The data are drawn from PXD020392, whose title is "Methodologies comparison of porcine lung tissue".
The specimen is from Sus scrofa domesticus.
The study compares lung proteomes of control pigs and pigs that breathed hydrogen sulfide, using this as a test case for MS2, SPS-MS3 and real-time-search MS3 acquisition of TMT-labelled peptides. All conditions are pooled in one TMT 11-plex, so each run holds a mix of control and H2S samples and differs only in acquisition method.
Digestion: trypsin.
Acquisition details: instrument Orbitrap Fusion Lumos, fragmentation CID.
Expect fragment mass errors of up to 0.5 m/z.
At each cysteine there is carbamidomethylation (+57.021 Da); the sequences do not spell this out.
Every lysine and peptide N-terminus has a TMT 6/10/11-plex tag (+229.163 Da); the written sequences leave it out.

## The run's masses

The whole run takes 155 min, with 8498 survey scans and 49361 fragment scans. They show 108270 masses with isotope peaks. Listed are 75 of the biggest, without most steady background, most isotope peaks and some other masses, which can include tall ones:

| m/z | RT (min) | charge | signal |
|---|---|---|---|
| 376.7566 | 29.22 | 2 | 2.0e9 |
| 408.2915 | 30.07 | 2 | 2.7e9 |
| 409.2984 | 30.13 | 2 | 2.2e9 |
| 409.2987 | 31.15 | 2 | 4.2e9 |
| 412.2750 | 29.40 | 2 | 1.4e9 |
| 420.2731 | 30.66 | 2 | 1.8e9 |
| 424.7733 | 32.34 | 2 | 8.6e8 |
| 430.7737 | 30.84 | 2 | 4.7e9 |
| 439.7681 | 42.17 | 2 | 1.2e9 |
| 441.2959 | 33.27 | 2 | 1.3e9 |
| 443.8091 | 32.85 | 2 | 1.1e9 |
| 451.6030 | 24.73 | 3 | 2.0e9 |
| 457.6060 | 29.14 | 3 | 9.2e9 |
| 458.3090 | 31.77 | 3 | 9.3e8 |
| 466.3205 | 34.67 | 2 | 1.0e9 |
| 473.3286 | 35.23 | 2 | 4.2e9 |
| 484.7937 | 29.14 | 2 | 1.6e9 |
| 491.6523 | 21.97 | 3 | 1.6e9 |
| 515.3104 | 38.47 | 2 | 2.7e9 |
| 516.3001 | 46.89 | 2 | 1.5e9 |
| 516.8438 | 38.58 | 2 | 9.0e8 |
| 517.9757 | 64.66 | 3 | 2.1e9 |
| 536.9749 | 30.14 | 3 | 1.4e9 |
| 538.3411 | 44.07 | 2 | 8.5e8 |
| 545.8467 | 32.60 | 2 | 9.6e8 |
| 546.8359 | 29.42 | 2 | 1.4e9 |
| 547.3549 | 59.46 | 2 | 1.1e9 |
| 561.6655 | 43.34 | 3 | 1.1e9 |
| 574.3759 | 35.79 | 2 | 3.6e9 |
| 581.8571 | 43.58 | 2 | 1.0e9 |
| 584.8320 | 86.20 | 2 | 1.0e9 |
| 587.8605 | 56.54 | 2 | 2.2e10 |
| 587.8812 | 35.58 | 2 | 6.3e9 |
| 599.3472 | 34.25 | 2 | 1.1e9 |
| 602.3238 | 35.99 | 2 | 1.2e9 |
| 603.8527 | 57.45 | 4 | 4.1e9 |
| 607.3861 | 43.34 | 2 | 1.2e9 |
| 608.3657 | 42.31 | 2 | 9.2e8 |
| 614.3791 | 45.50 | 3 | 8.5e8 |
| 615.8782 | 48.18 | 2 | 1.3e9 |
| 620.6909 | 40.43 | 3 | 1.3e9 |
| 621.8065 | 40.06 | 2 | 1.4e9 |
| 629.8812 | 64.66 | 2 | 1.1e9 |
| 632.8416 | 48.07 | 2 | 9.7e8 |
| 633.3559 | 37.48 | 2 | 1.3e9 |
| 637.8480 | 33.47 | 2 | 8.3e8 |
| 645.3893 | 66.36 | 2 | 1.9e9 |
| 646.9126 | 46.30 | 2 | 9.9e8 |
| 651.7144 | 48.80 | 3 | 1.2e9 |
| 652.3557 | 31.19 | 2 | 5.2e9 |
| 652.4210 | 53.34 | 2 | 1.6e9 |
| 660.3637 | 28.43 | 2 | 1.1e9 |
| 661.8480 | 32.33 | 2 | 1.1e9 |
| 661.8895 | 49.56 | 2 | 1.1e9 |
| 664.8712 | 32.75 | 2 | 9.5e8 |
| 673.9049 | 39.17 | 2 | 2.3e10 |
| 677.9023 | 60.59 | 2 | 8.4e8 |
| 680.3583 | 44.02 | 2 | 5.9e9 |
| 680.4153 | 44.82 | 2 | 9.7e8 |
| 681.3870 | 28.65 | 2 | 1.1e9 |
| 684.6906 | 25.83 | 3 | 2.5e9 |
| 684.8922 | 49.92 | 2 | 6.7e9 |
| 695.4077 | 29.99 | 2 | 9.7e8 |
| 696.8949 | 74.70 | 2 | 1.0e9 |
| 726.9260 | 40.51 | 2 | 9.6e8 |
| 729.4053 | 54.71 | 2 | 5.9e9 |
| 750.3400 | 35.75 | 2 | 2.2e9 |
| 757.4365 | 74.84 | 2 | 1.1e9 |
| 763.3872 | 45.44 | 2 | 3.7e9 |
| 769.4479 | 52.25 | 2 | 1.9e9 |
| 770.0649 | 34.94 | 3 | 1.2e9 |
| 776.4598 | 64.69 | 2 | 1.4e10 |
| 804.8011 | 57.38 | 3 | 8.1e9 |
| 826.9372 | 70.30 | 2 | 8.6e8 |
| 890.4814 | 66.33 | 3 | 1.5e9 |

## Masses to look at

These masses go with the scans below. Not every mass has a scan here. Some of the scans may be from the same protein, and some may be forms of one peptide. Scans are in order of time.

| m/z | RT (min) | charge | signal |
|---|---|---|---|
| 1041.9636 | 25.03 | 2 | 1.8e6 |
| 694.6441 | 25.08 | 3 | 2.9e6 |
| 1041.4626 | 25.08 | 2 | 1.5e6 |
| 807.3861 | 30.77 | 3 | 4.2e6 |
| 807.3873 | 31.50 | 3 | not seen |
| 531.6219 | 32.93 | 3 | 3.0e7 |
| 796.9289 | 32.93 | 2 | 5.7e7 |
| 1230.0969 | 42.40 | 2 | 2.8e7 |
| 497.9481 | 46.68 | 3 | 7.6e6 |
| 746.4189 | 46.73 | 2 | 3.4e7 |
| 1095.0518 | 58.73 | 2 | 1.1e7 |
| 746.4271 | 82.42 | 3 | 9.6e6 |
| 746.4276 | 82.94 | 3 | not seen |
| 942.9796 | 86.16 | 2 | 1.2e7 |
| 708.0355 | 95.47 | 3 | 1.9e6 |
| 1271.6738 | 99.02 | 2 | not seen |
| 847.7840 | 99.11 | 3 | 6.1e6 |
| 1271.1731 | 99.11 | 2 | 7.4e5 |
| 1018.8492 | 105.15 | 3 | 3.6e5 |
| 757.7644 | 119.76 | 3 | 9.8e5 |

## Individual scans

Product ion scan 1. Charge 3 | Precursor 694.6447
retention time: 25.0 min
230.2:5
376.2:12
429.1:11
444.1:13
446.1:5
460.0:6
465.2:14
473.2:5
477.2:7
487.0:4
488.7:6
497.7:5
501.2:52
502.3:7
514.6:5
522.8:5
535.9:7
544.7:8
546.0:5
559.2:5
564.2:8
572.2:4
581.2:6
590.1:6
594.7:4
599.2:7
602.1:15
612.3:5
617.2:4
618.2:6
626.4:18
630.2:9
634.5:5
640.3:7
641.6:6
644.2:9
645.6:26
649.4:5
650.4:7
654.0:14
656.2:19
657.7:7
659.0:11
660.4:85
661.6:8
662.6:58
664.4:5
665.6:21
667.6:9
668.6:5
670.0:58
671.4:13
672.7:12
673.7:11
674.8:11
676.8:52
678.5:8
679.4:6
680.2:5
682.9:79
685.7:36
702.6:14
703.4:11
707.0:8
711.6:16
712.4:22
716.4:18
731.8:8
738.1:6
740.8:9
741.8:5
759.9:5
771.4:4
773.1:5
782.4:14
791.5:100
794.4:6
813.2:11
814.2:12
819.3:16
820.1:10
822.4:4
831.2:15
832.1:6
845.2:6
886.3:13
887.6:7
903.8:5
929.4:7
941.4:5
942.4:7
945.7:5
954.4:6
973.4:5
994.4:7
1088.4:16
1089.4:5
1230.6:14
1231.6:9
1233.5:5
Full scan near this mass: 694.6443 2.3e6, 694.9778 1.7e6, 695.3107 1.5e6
Marked peaks:
y4 501.2
y5 +T 602.1
y6 +N 716.4
y7 +D 831.2
y8 +Y 994.4
y8 2+ 497.7
y12 2+ 711.6
b3 +QNS 559.2
b4 +T 660.4
b6 +PE 886.3
b7 +S 973.4
b8 +D 1088.4
b8 2+ 544.7
b9 2+ +Y 626.4
b11 2+ +DN 740.8
b12 2+ +T 791.5
b15 2+ +PND 954.4
y7-NH3 814.2
b12-H2O 2+ 782.4
a2 or b6 2+ 444.1
y4 13C 502.3
b4 13C 661.6
y7 13C 832.1
b8 13C 1089.4
Call: QNSTPESDYDNTPNDR, near certain
Source protein: GIT ArfGAP 2 (GIT2, A0A8D1R5G4)

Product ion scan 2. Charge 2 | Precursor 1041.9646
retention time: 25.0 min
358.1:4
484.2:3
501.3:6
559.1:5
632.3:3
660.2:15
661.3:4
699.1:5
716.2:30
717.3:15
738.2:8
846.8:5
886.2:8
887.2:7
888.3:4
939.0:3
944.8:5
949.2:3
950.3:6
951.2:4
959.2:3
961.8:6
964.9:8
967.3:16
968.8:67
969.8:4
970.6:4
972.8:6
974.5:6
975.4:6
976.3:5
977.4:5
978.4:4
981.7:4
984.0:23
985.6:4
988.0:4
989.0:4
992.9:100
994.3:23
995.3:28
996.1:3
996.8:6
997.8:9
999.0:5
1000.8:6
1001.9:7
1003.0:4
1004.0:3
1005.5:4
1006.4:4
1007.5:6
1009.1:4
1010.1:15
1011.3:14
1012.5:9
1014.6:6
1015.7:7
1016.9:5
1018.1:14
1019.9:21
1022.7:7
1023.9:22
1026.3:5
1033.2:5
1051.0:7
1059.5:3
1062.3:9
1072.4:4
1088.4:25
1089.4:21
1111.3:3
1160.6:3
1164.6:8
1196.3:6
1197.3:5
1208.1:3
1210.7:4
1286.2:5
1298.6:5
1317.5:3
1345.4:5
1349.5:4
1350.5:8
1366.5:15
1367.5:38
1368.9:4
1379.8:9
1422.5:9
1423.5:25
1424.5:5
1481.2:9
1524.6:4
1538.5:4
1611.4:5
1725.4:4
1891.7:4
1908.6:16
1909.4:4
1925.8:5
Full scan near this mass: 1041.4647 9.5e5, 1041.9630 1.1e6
Marked peaks:
y6 716.2
y8 +YD 994.3
y10 +SD 1196.3
y12 +PE 1422.5
b1 +Q 358.1
b3 +NS 559.1
b4 +T 660.2
b6 +PE 886.2
b8 +SD 1088.4
b10 +YD 1366.5
y4-NH3 484.2
y8-NH3 977.4
b10-NH3 1349.5
a4 632.3
b4 13C 661.3
y6 13C 717.3
y8-NH3 13C 978.4
b8 13C 1089.4
y10 13C 1197.3
Call: QNSTPESDYDNTPNDR picked at isotope +1, toss-up or QNSTPESDYDN[+0.9840]TPNDR, long shot or QN[+0.9840]STPESDYDNTPNDR, long shot
Source protein: GIT ArfGAP 2 (GIT2, A0A8D1R5G4), if the peptide is right

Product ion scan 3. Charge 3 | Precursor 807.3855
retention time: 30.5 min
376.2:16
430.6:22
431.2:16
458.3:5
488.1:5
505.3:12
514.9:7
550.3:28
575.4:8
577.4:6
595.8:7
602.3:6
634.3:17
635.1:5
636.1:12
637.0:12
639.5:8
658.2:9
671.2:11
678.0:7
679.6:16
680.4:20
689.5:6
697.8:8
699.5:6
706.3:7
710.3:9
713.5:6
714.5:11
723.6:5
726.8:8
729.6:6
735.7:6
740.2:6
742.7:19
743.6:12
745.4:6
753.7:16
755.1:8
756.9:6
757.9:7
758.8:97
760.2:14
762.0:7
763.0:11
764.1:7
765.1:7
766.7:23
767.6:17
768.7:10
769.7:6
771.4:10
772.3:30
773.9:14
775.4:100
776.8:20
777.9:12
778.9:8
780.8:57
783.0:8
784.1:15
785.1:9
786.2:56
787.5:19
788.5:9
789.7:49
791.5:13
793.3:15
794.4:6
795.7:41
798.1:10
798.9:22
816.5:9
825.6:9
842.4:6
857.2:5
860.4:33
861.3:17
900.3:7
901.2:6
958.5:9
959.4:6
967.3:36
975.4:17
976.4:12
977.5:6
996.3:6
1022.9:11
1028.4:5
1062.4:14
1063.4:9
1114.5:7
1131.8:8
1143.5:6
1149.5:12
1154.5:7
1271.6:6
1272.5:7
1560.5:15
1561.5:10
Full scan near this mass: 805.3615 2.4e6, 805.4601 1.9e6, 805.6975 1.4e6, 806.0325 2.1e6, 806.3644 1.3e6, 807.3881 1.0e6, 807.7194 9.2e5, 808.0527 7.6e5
Marked peaks:
y1 +K 376.2
y2 +E 505.3
y3 +E 634.3
y5 +PE 860.4
y6 +D 975.4
y7 +S 1062.4
y8 +S 1149.5
y8 2+ 575.4
b2 +EV 458.3
b4 +AE 658.2
b5 +N 772.3
b6 +Q 900.3
b7 +Q 1028.4
b8 +N[+0.9840] 1143.5
b9 +Q 1271.6
b10 2+ +S 679.6
b12 +SD 1560.5
b12 2+ 780.8
y4-H2O 745.4
y5-H2O 842.4
b11-H2O 2+ 714.5
b15 2+ or y6-NH3 958.5
y3 13C 635.1
y5 13C 861.3
y6 13C 976.4
y7 13C 1063.4
b12 13C 1561.5
Call: EVAENQQN[+0.9840]QSSDPEEEK, very likely or EVAENQ[+0.9840]QNQSSDPEEEK, long shot
Source protein: Protein 4.1 (A0A480KJU3)

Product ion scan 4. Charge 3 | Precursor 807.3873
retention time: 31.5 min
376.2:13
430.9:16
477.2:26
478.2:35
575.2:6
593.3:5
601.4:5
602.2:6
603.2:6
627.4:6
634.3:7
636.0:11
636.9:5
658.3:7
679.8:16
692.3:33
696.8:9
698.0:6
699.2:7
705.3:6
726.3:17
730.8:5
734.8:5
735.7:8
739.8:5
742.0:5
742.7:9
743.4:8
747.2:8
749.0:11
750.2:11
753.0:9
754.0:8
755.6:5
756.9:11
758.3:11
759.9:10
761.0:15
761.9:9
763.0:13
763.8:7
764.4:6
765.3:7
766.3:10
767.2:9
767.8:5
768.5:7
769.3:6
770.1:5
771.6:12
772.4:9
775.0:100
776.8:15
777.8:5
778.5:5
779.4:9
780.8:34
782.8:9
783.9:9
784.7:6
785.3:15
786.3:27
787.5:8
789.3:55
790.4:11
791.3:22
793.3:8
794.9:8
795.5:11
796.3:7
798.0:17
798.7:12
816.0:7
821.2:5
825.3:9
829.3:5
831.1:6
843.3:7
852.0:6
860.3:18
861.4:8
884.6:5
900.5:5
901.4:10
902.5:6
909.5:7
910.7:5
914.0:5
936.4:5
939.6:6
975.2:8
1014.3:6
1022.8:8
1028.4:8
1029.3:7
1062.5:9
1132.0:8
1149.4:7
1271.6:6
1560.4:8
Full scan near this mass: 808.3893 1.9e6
The same precursor as scan 3. The peaks in common include that scan's b10 2+, b12 2+, y1, y3, y5, y7, y8 and y8 2+.
Marked peaks:
y1 +K 376.2
y3 +EE 634.3
y5 +PE 860.3
y5 2+ 430.9
y7 +SD 1062.5
y8 +S 1149.4
y8 2+ 575.2
y10 2+ +N[+0.9840]Q 696.8
y11 2+ +Q 761.0
y12 2+ +Q 825.3
b4 658.3
b6 +NQ 900.5
b7 +Q 1028.4
b9 +N[+0.9840]Q 1271.6
b10 2+ +S 679.8
b12 2+ +SD 780.8
b13 2+ +P 829.3
y5-NH3 843.3
y5 13C 861.4
Call: EVAENQQN[+0.9840]QSSDPEEEK, toss-up or EVAENQQNQ[+0.9840]SSDPEEEK, long shot
Source protein: Protein 4.1 (A0A480KJU3), if the peptide is right

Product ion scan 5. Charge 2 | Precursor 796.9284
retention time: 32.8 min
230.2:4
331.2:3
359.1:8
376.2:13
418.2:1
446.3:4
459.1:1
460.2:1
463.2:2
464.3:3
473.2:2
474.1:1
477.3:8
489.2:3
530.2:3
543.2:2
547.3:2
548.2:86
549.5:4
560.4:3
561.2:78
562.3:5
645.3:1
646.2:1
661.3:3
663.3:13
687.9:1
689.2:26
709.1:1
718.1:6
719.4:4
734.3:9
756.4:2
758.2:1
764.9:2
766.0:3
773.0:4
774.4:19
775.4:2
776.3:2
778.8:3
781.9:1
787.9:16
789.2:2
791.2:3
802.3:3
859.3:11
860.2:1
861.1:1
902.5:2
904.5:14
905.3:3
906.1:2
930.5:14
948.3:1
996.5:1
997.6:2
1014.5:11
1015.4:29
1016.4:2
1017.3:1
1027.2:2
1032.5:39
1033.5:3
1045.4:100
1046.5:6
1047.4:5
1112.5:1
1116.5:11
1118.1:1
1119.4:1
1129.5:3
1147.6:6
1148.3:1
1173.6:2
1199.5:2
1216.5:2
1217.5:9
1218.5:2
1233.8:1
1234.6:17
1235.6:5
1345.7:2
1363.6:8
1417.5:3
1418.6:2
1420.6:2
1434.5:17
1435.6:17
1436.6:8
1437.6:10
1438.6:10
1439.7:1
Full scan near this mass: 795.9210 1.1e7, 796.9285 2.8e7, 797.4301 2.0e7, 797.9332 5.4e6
Marked peaks:
y1 +K 376.2
y2 +T 477.3
y3 +A 548.2
y4 +D 663.3
y5 +A 734.3
y7 +LG 904.5
y8 +Q 1032.5
y9 +D 1147.6
y10 +S 1234.6
b1 +E 359.1
b2 +S 446.3
b3 +D 561.2
b4 +Q 689.2
b5 +L 802.3
b6 +G 859.3
b7 +A 930.5
b8 +D 1045.4
b9 +A 1116.5
b10 +T 1217.5
y3-H2O 530.2
y8-H2O 1014.5
y8-NH3 1015.4
y9-H2O 1129.5
b3-H2O 543.2
b10-H2O 1199.5
a1 331.2
a4 661.3
y6-NH3 or a5 774.4
precursor-H2O 2+ 787.9
b3 13C 562.3
b6 13C 860.2
y8-NH3 13C 1016.4
y8 13C 1033.5
b8 13C 1046.5
b10 13C 1218.5
y10 13C 1235.6
Call: ESDQLGADATK, near certain
Source protein: Protein 4.1 (A0A480KJU3)

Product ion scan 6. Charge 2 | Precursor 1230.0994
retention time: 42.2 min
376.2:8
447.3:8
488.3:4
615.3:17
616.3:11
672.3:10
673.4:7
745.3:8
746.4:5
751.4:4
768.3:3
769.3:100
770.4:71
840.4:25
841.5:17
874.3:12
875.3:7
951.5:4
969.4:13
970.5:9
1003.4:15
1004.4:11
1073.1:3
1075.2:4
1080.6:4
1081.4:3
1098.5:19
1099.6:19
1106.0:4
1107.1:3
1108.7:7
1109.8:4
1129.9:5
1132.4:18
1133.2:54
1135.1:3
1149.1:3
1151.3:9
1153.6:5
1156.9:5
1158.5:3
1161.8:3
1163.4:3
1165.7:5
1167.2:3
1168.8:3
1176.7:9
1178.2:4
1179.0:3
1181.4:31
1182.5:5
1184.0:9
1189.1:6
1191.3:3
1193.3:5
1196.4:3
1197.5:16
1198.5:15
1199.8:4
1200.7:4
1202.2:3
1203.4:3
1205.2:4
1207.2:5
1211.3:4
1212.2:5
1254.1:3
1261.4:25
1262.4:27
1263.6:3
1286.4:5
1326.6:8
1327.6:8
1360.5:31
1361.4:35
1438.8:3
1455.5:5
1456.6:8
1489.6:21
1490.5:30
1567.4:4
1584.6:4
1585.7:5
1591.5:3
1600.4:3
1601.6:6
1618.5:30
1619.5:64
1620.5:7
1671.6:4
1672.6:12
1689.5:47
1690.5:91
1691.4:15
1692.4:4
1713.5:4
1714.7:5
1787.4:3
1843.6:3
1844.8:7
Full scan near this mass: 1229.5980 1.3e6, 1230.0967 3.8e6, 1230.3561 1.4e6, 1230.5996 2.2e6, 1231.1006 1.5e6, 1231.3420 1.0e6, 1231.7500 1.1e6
Marked peaks:
y1 +K 376.2
y2 +A 447.3
y4 +PA 615.3
y5 +G 672.3
y6 +P 769.3
y7 +A 840.4
y8 +E 969.4
y9 +E 1098.5
y10 +V 1197.5
y11 +E 1326.6
y13 +EE 1584.6
b2 +EE 488.3
b4 +QE 745.3
b5 +E 874.3
b6 +E 1003.4
b7 +E 1132.4
b8 +E 1261.4
b9 +V 1360.5
b10 +E 1489.6
b11 +E 1618.5
b12 +A 1689.5
b14 +PG 1843.6
y6-H2O 751.4
y8-H2O 951.5
b11-NH3 1601.6
b12-H2O 1671.6
b12-NH3 1672.6
b4 13C 746.4
b5 13C 875.3
y8 13C 970.5
b6 13C 1004.4
y11 13C 1327.6
Call: EEQEEEEEVEEAPGPAAK picked at isotope +1, near certain
Source protein: Protein 4.1 (A0A480KJU3)

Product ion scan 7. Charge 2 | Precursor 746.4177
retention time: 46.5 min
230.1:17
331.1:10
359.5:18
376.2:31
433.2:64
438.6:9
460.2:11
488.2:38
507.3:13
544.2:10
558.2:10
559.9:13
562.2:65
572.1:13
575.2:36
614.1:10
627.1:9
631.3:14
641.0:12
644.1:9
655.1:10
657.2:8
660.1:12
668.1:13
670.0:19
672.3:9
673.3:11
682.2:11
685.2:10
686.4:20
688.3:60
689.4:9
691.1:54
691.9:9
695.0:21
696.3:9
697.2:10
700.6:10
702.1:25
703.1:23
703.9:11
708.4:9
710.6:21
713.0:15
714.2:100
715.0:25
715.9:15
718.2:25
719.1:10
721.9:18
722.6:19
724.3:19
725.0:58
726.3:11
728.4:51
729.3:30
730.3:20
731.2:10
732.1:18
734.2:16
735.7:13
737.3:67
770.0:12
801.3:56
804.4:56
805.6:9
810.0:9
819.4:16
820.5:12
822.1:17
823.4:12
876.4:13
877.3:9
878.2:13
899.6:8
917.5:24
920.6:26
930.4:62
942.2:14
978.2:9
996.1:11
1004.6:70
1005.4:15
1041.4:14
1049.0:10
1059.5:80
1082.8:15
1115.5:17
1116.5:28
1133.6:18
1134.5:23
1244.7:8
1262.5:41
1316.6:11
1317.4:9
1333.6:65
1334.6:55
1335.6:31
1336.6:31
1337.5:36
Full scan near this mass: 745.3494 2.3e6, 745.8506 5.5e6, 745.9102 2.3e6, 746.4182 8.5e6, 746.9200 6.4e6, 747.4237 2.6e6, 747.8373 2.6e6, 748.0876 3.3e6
Marked peaks:
y1 +K 376.2
y2 +G 433.2
y3 +E 562.2
y4 +E 691.1
y5 +L 804.4
y6 +L 917.5
y7 +S 1004.6
y8 +E 1133.6
b2 +EE 488.2
b3 +S 575.2
b4 +L 688.3
b5 +L 801.3
b6 +E 930.4
b7 +E 1059.5
b8 +G 1116.5
y3-H2O 544.2
y4-H2O 673.3
b7-H2O 1041.4
a1 331.1
a2 460.2
precursor-H2O 2+ 737.3
b4 13C 689.4
y4 13C 691.9
y7 13C 1005.4
Call: EESLLEEGK, near certain
Source protein: Protein 4.1 (A0A480KJU3)

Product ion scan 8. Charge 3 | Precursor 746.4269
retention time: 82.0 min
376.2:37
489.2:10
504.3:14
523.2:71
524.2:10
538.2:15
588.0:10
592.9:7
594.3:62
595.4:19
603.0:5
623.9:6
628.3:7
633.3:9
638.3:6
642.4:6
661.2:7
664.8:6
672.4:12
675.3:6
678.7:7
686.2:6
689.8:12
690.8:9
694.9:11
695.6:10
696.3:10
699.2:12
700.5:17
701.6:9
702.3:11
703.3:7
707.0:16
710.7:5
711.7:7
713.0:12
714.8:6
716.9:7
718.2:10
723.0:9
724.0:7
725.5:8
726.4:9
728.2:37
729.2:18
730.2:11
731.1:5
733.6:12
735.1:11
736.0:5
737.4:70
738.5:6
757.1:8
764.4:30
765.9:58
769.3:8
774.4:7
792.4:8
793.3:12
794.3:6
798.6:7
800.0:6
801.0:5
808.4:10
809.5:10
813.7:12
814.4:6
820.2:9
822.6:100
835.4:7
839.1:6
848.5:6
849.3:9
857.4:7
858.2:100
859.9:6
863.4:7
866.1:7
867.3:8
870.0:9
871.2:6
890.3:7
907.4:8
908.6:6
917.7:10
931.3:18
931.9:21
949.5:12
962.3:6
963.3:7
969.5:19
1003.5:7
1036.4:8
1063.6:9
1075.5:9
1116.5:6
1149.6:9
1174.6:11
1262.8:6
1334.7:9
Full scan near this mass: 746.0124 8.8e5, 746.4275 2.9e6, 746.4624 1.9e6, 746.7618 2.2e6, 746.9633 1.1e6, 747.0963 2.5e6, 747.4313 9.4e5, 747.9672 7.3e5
Marked peaks:
y1 +K 376.2
y2 +F 523.2
y3 +A 594.3
y5 +GI 764.4
y7 +NA 949.5
y8 +N 1063.6
y10 2+ +LV 638.3
b6 863.4
b8 +VL 1075.5
b8 2+ 538.2
b9 +V 1174.6
b9 2+ 588.0
b11 2+ +NN 702.3
b12 2+ +A 737.4
b13 2+ +G 765.9
b14 2+ +I 822.6
b12-H2O 2+ 728.2
b15 2+ or y15 2+ 858.2
y2 13C 524.2
y3 13C 595.4
Call: EYGGLNVLVNNAGIAFK, near certain
Source protein: Carbonyl reductase 1 (A0A8D1HM40)

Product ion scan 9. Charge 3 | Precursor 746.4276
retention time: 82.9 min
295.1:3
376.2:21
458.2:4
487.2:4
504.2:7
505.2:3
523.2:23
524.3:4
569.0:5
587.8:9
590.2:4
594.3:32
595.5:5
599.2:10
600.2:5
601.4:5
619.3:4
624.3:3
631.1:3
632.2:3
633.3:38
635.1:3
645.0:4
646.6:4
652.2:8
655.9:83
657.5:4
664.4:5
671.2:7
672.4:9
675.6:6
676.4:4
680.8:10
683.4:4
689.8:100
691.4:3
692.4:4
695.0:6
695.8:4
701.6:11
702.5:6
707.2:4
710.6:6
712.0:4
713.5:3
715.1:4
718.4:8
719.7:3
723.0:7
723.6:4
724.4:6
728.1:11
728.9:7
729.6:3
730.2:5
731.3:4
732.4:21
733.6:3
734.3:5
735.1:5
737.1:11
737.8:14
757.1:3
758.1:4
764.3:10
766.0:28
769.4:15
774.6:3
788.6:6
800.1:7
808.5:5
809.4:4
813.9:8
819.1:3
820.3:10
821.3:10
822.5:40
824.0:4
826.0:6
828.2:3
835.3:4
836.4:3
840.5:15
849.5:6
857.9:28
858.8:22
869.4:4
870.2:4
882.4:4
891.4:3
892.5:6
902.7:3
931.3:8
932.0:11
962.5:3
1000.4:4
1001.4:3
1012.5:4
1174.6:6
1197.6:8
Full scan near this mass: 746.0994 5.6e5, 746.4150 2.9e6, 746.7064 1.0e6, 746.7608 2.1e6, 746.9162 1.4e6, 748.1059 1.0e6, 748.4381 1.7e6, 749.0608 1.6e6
Same precursor as scan 8. Shared peaks include that scan's b9 2+, b12 2+, b13 2+, b14 2+, y1, y2, y3 and y5.
Marked peaks:
y1 +K 376.2
y2 +F 523.2
y3 +A 594.3
y5 +GI 764.3
b7 962.5
b9 +LV 1174.6
b9 2+ 587.8
b12 2+ +NNA 737.8
b13 2+ +G 766.0
b14 2+ +I 822.5
b15 2+ +A 857.9
y2 13C 524.3
y3 13C 595.5
Call: EYGGLNVLVNNAGIAFK, very likely
Source protein: Carbonyl reductase 1 (A0A8D1HM40)

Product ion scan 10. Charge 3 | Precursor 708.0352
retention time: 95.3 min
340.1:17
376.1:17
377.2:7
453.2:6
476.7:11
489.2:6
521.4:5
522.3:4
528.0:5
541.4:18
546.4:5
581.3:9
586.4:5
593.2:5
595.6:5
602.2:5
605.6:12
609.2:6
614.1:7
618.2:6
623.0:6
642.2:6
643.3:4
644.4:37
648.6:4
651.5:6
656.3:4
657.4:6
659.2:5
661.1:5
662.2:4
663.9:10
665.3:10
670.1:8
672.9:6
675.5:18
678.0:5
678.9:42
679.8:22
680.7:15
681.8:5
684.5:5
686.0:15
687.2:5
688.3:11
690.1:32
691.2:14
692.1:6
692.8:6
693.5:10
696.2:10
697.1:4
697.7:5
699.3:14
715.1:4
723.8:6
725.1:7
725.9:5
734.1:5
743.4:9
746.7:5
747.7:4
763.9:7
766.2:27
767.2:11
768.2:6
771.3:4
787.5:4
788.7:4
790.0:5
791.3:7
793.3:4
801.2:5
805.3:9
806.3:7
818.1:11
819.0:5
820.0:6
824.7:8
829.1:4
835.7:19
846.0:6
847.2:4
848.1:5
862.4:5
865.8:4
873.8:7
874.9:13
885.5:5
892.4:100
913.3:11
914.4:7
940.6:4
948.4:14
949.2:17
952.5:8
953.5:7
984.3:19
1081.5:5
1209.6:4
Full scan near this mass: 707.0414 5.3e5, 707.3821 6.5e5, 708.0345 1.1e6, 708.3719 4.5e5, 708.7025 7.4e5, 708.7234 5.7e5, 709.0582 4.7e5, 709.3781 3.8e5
Marked peaks:
y3 +LAH 340.1
y4 +L 453.2
y5 +Q 581.3
y7 +GQ 766.2
y8 +F 913.3
b6 805.3
b7 +F 952.5
b8 +E 1081.5
b8 2+ 541.4
b9 +Q 1209.6
b9 2+ 605.6
b10 2+ +F 678.9
b13 2+ +GQQ 835.7
b14 2+ +L 892.4
b15 2+ +L 948.4
b16 2+ +A 984.3
y7 13C 767.2
y8 13C 914.4
b7 13C 953.5
Call: AGTFQAFEQFGQQLLAH, very likely
Source protein: Spectrin alpha chain, non-erythrocytic 1 (A0A480J3D7)

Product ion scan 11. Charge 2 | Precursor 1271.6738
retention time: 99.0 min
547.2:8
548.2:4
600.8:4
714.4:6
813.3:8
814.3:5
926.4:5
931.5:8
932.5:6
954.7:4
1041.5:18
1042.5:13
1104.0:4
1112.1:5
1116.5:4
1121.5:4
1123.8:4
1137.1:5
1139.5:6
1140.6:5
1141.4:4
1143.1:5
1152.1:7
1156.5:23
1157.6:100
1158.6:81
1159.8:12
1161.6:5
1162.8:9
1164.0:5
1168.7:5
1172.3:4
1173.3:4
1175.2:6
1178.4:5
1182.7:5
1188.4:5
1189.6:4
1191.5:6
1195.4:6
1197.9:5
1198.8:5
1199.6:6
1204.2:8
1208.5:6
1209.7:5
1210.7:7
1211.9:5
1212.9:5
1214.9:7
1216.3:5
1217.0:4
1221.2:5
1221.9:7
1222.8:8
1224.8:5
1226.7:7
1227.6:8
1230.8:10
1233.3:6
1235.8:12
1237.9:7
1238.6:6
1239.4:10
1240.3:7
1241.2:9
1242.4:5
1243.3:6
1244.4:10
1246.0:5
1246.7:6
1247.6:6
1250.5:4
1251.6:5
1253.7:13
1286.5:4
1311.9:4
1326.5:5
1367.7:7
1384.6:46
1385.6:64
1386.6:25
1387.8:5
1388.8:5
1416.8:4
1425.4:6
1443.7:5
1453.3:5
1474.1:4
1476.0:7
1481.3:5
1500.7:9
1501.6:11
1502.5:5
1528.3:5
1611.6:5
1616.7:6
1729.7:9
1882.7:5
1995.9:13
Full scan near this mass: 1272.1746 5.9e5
Marked peaks:
y5 547.2
y9 931.5
y11 +PE 1157.6
y13 +LD 1385.6
y14 +D 1500.7
b4 714.4
b5 +V 813.3
b6 +L 926.4
b7 +D 1041.5
b8 +D 1156.5
b10 +LD 1384.6
b9-H2O 1251.6
b5 13C 814.3
y9 13C 932.5
b7 13C 1042.5
y11 13C 1158.6
y13 13C 1386.6
Call: QLENVLDDLDPESALLPAGFR picked at isotope +1, near certain
Source protein: a variant or close relative of Tropomodulin 3 (TMOD3, A0A8D0UIK0)

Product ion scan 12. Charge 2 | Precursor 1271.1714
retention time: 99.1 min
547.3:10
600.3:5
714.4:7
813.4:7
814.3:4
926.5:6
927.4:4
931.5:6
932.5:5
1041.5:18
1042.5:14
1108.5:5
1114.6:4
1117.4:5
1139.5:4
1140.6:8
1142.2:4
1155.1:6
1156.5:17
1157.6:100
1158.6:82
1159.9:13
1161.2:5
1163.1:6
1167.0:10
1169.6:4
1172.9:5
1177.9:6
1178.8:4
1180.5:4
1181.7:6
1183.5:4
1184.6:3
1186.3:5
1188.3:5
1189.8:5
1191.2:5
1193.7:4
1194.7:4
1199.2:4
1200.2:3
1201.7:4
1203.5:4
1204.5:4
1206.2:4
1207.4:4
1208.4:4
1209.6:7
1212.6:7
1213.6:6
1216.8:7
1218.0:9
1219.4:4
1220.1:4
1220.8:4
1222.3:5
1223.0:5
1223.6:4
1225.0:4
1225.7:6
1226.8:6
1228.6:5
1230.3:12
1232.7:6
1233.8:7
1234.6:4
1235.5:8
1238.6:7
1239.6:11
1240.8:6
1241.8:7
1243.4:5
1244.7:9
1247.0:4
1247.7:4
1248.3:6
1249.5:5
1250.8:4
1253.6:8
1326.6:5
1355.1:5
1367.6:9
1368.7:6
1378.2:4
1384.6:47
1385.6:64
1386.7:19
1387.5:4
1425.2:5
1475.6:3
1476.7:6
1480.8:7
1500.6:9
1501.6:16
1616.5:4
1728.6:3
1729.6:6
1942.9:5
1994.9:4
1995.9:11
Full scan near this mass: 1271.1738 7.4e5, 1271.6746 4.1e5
Marked peaks:
y5 547.3
y9 931.5
y11 +PE 1157.6
y13 +LD 1385.6
y14 +D 1500.6
b3 +QLE 600.3
b4 +N 714.4
b5 +V 813.4
b6 +L 926.5
b7 +D 1041.5
b8 +D 1156.5
b10 +LD 1384.6
y11-NH3 1140.6
b10-NH3 or y13-H2O 1367.6
b5 13C 814.3
b6 13C 927.4
y9 13C 932.5
y11 13C 1158.6
y13 13C 1386.7
Call: QLENVLDDLDPESALLPAGFR, very likely
Source protein: a variant or close relative of Tropomodulin 3 (TMOD3, A0A8D0UIK0)

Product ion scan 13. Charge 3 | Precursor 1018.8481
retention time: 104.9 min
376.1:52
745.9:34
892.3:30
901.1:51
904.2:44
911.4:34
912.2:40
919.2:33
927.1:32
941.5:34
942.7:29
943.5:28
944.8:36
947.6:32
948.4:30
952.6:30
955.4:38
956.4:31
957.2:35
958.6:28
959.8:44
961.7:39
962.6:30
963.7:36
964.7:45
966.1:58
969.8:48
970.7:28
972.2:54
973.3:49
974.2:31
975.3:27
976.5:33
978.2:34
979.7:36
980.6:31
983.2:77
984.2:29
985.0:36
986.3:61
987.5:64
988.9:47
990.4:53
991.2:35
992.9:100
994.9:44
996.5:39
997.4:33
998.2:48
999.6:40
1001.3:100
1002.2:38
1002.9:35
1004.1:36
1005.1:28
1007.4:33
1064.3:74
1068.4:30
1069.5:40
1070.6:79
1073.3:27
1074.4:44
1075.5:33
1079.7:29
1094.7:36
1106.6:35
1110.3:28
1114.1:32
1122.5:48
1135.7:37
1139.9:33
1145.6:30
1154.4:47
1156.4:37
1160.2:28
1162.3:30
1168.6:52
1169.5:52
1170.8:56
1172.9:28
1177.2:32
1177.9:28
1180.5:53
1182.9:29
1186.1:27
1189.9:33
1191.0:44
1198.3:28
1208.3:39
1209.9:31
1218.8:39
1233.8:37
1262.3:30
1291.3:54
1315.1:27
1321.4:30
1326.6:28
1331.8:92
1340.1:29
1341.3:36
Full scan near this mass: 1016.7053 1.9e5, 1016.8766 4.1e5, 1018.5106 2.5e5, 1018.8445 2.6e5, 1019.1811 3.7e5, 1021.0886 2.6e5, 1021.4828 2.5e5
Marked peaks: none
Call: no confident match

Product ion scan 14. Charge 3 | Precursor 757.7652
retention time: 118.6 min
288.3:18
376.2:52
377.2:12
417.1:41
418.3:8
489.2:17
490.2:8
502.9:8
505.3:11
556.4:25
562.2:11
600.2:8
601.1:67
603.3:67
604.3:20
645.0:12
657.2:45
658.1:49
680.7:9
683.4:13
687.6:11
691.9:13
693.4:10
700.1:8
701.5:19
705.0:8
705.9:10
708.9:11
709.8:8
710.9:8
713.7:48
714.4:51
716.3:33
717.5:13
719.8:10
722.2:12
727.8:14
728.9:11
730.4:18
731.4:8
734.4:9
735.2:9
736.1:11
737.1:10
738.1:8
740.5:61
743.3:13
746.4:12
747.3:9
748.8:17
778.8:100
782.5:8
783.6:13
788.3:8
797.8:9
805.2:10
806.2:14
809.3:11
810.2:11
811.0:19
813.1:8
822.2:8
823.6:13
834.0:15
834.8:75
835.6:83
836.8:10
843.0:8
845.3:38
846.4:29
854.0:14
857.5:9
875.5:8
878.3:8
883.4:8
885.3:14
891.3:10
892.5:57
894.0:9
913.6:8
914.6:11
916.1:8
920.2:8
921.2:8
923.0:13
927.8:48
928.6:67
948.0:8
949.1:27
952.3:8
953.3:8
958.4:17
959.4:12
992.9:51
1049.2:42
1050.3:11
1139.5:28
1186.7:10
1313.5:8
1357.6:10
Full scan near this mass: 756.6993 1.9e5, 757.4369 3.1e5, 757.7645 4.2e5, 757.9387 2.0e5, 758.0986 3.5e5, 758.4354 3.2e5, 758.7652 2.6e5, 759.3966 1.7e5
Marked peaks:
y3 +ELR 417.1
y4 +W 603.3
y5 +L 716.3
y6 +E 845.3
y7 +L 958.4
y14 2+ 823.6
b10 2+ 601.1
b11 +L 1313.5
b11 2+ 657.2
b12 2+ +L 713.7
b13 2+ +E 778.8
b14 2+ +L 834.8
b15 2+ +W 927.8
b16 2+ +E 992.9
b17 2+ +L 1049.2
b12-H2O 2+ 705.0
y3 13C 418.3
y4 13C 604.3
y7 13C 959.4
Call: LAVLSEESAALLELWELR, very likely
Source protein: Spectrin alpha chain, non-erythrocytic 1 (A0A480J3D7)

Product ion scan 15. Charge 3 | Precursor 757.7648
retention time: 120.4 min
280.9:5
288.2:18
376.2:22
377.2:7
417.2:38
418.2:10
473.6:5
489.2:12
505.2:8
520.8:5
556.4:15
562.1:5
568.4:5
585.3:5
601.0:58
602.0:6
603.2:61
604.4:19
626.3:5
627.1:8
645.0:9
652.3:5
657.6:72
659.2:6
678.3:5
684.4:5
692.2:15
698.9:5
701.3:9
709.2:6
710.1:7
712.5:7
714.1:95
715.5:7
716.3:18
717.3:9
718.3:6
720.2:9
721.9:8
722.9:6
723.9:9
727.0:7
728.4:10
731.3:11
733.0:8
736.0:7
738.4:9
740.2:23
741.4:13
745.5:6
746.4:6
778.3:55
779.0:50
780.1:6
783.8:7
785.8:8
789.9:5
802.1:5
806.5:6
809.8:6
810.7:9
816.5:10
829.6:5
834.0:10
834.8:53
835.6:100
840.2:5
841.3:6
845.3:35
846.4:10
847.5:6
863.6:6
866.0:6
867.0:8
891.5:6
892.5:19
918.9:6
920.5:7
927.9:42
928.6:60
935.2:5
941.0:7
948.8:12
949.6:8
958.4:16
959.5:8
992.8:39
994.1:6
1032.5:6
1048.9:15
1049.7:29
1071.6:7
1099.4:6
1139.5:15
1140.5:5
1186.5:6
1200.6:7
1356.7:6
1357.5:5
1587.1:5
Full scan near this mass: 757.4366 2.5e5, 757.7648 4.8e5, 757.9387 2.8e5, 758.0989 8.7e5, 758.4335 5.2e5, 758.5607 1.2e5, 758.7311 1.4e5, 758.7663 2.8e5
Same precursor as scan 14, but 2 min later. The peaks in common include scan 14's b15 2+, b16 2+, b17 2+, y3, y4, y5, y6 and y7.
Marked peaks:
y2 +LR 288.2
y3 +E 417.2
y4 +W 603.2
y5 +L 716.3
y6 +E 845.3
y7 +L 958.4
y8 +L 1071.6
y12 2+ 715.5
b4 626.3
b10 1200.6
b10 2+ 601.0
b11 2+ +L 657.6
b12 2+ +L 714.1
b13 2+ +E 778.3
b14 2+ +L 834.8
b15 2+ +W 927.9
b16 2+ +E 992.8
b17 2+ +L 1048.9
y4-H2O 585.3
b9-H2O 2+ 556.4
y3 13C 418.2
y5 13C 717.3
y6 13C 846.4
y7 13C 959.5
Call: LAVLSEESAALLELWELR, very likely
Source protein: Spectrin alpha chain, non-erythrocytic 1 (A0A480J3D7)

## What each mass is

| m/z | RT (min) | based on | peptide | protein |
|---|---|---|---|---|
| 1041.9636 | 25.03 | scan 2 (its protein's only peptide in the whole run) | QNSTPESDYDNTPNDR picked at isotope +1 (only a guess) | GIT2, if the peptide is right (rests on one peptide) |
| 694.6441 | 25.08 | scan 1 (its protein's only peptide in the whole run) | QNSTPESDYDNTPNDR | GIT2 (rests on one peptide) |
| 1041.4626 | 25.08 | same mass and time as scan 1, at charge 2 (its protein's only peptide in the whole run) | QNSTPESDYDNTPNDR | GIT2 (rests on one peptide) |
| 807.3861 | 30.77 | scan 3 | EVAENQQN[+0.9840]QSSDPEEEK (site uncertain) | Protein 4.1 (A0A480KJU3) |
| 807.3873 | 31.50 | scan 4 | EVAENQQN[+0.9840]QSSDPEEEK (uncertain) | Protein 4.1 (A0A480KJU3), if the peptide is right |
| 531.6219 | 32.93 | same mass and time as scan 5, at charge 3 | ESDQLGADATK | Protein 4.1 (A0A480KJU3) |
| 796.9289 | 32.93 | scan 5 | ESDQLGADATK | Protein 4.1 (A0A480KJU3) |
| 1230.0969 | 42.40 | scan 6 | EEQEEEEEVEEAPGPAAK picked at isotope +1 | Protein 4.1 (A0A480KJU3) |
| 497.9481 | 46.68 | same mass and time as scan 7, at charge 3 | EESLLEEGK | Protein 4.1 (A0A480KJU3) |
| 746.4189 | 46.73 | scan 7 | EESLLEEGK | Protein 4.1 (A0A480KJU3) |
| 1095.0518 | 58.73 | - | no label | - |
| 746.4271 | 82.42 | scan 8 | EYGGLNVLVNNAGIAFK | Carbonyl reductase 1 (A0A8D1HM40) |
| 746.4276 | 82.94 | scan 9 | EYGGLNVLVNNAGIAFK | Carbonyl reductase 1 (A0A8D1HM40) |
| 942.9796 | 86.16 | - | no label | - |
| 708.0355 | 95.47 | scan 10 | AGTFQAFEQFGQQLLAH | Spectrin alpha chain, non-erythrocytic 1 (A0A480J3D7) |
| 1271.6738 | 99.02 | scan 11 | QLENVLDDLDPESALLPAGFR picked at isotope +1 | a variant or close relative of TMOD3 |
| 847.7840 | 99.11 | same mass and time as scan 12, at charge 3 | QLENVLDDLDPESALLPAGFR | a variant or close relative of TMOD3 |
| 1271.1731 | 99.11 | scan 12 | QLENVLDDLDPESALLPAGFR | a variant or close relative of TMOD3 |
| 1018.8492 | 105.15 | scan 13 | no label | - |
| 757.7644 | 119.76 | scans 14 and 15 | LAVLSEESAALLELWELR | Spectrin alpha chain, non-erythrocytic 1 (A0A480J3D7) |

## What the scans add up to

- Scans 3, 5, 6 and 7: 4 peptides of Protein 4.1 (A0A480KJU3). These scans cover residues 14-24, 29-45, 115-123 and 792-809 of its 1026 residues. Scan 4 may belong here too.
- Scans 10, 14 and 15: 2 peptides of Spectrin alpha chain, non-erythrocytic 1 (A0A480J3D7). These scans cover residues 442-459 and 1372-1388 of its 2452 residues.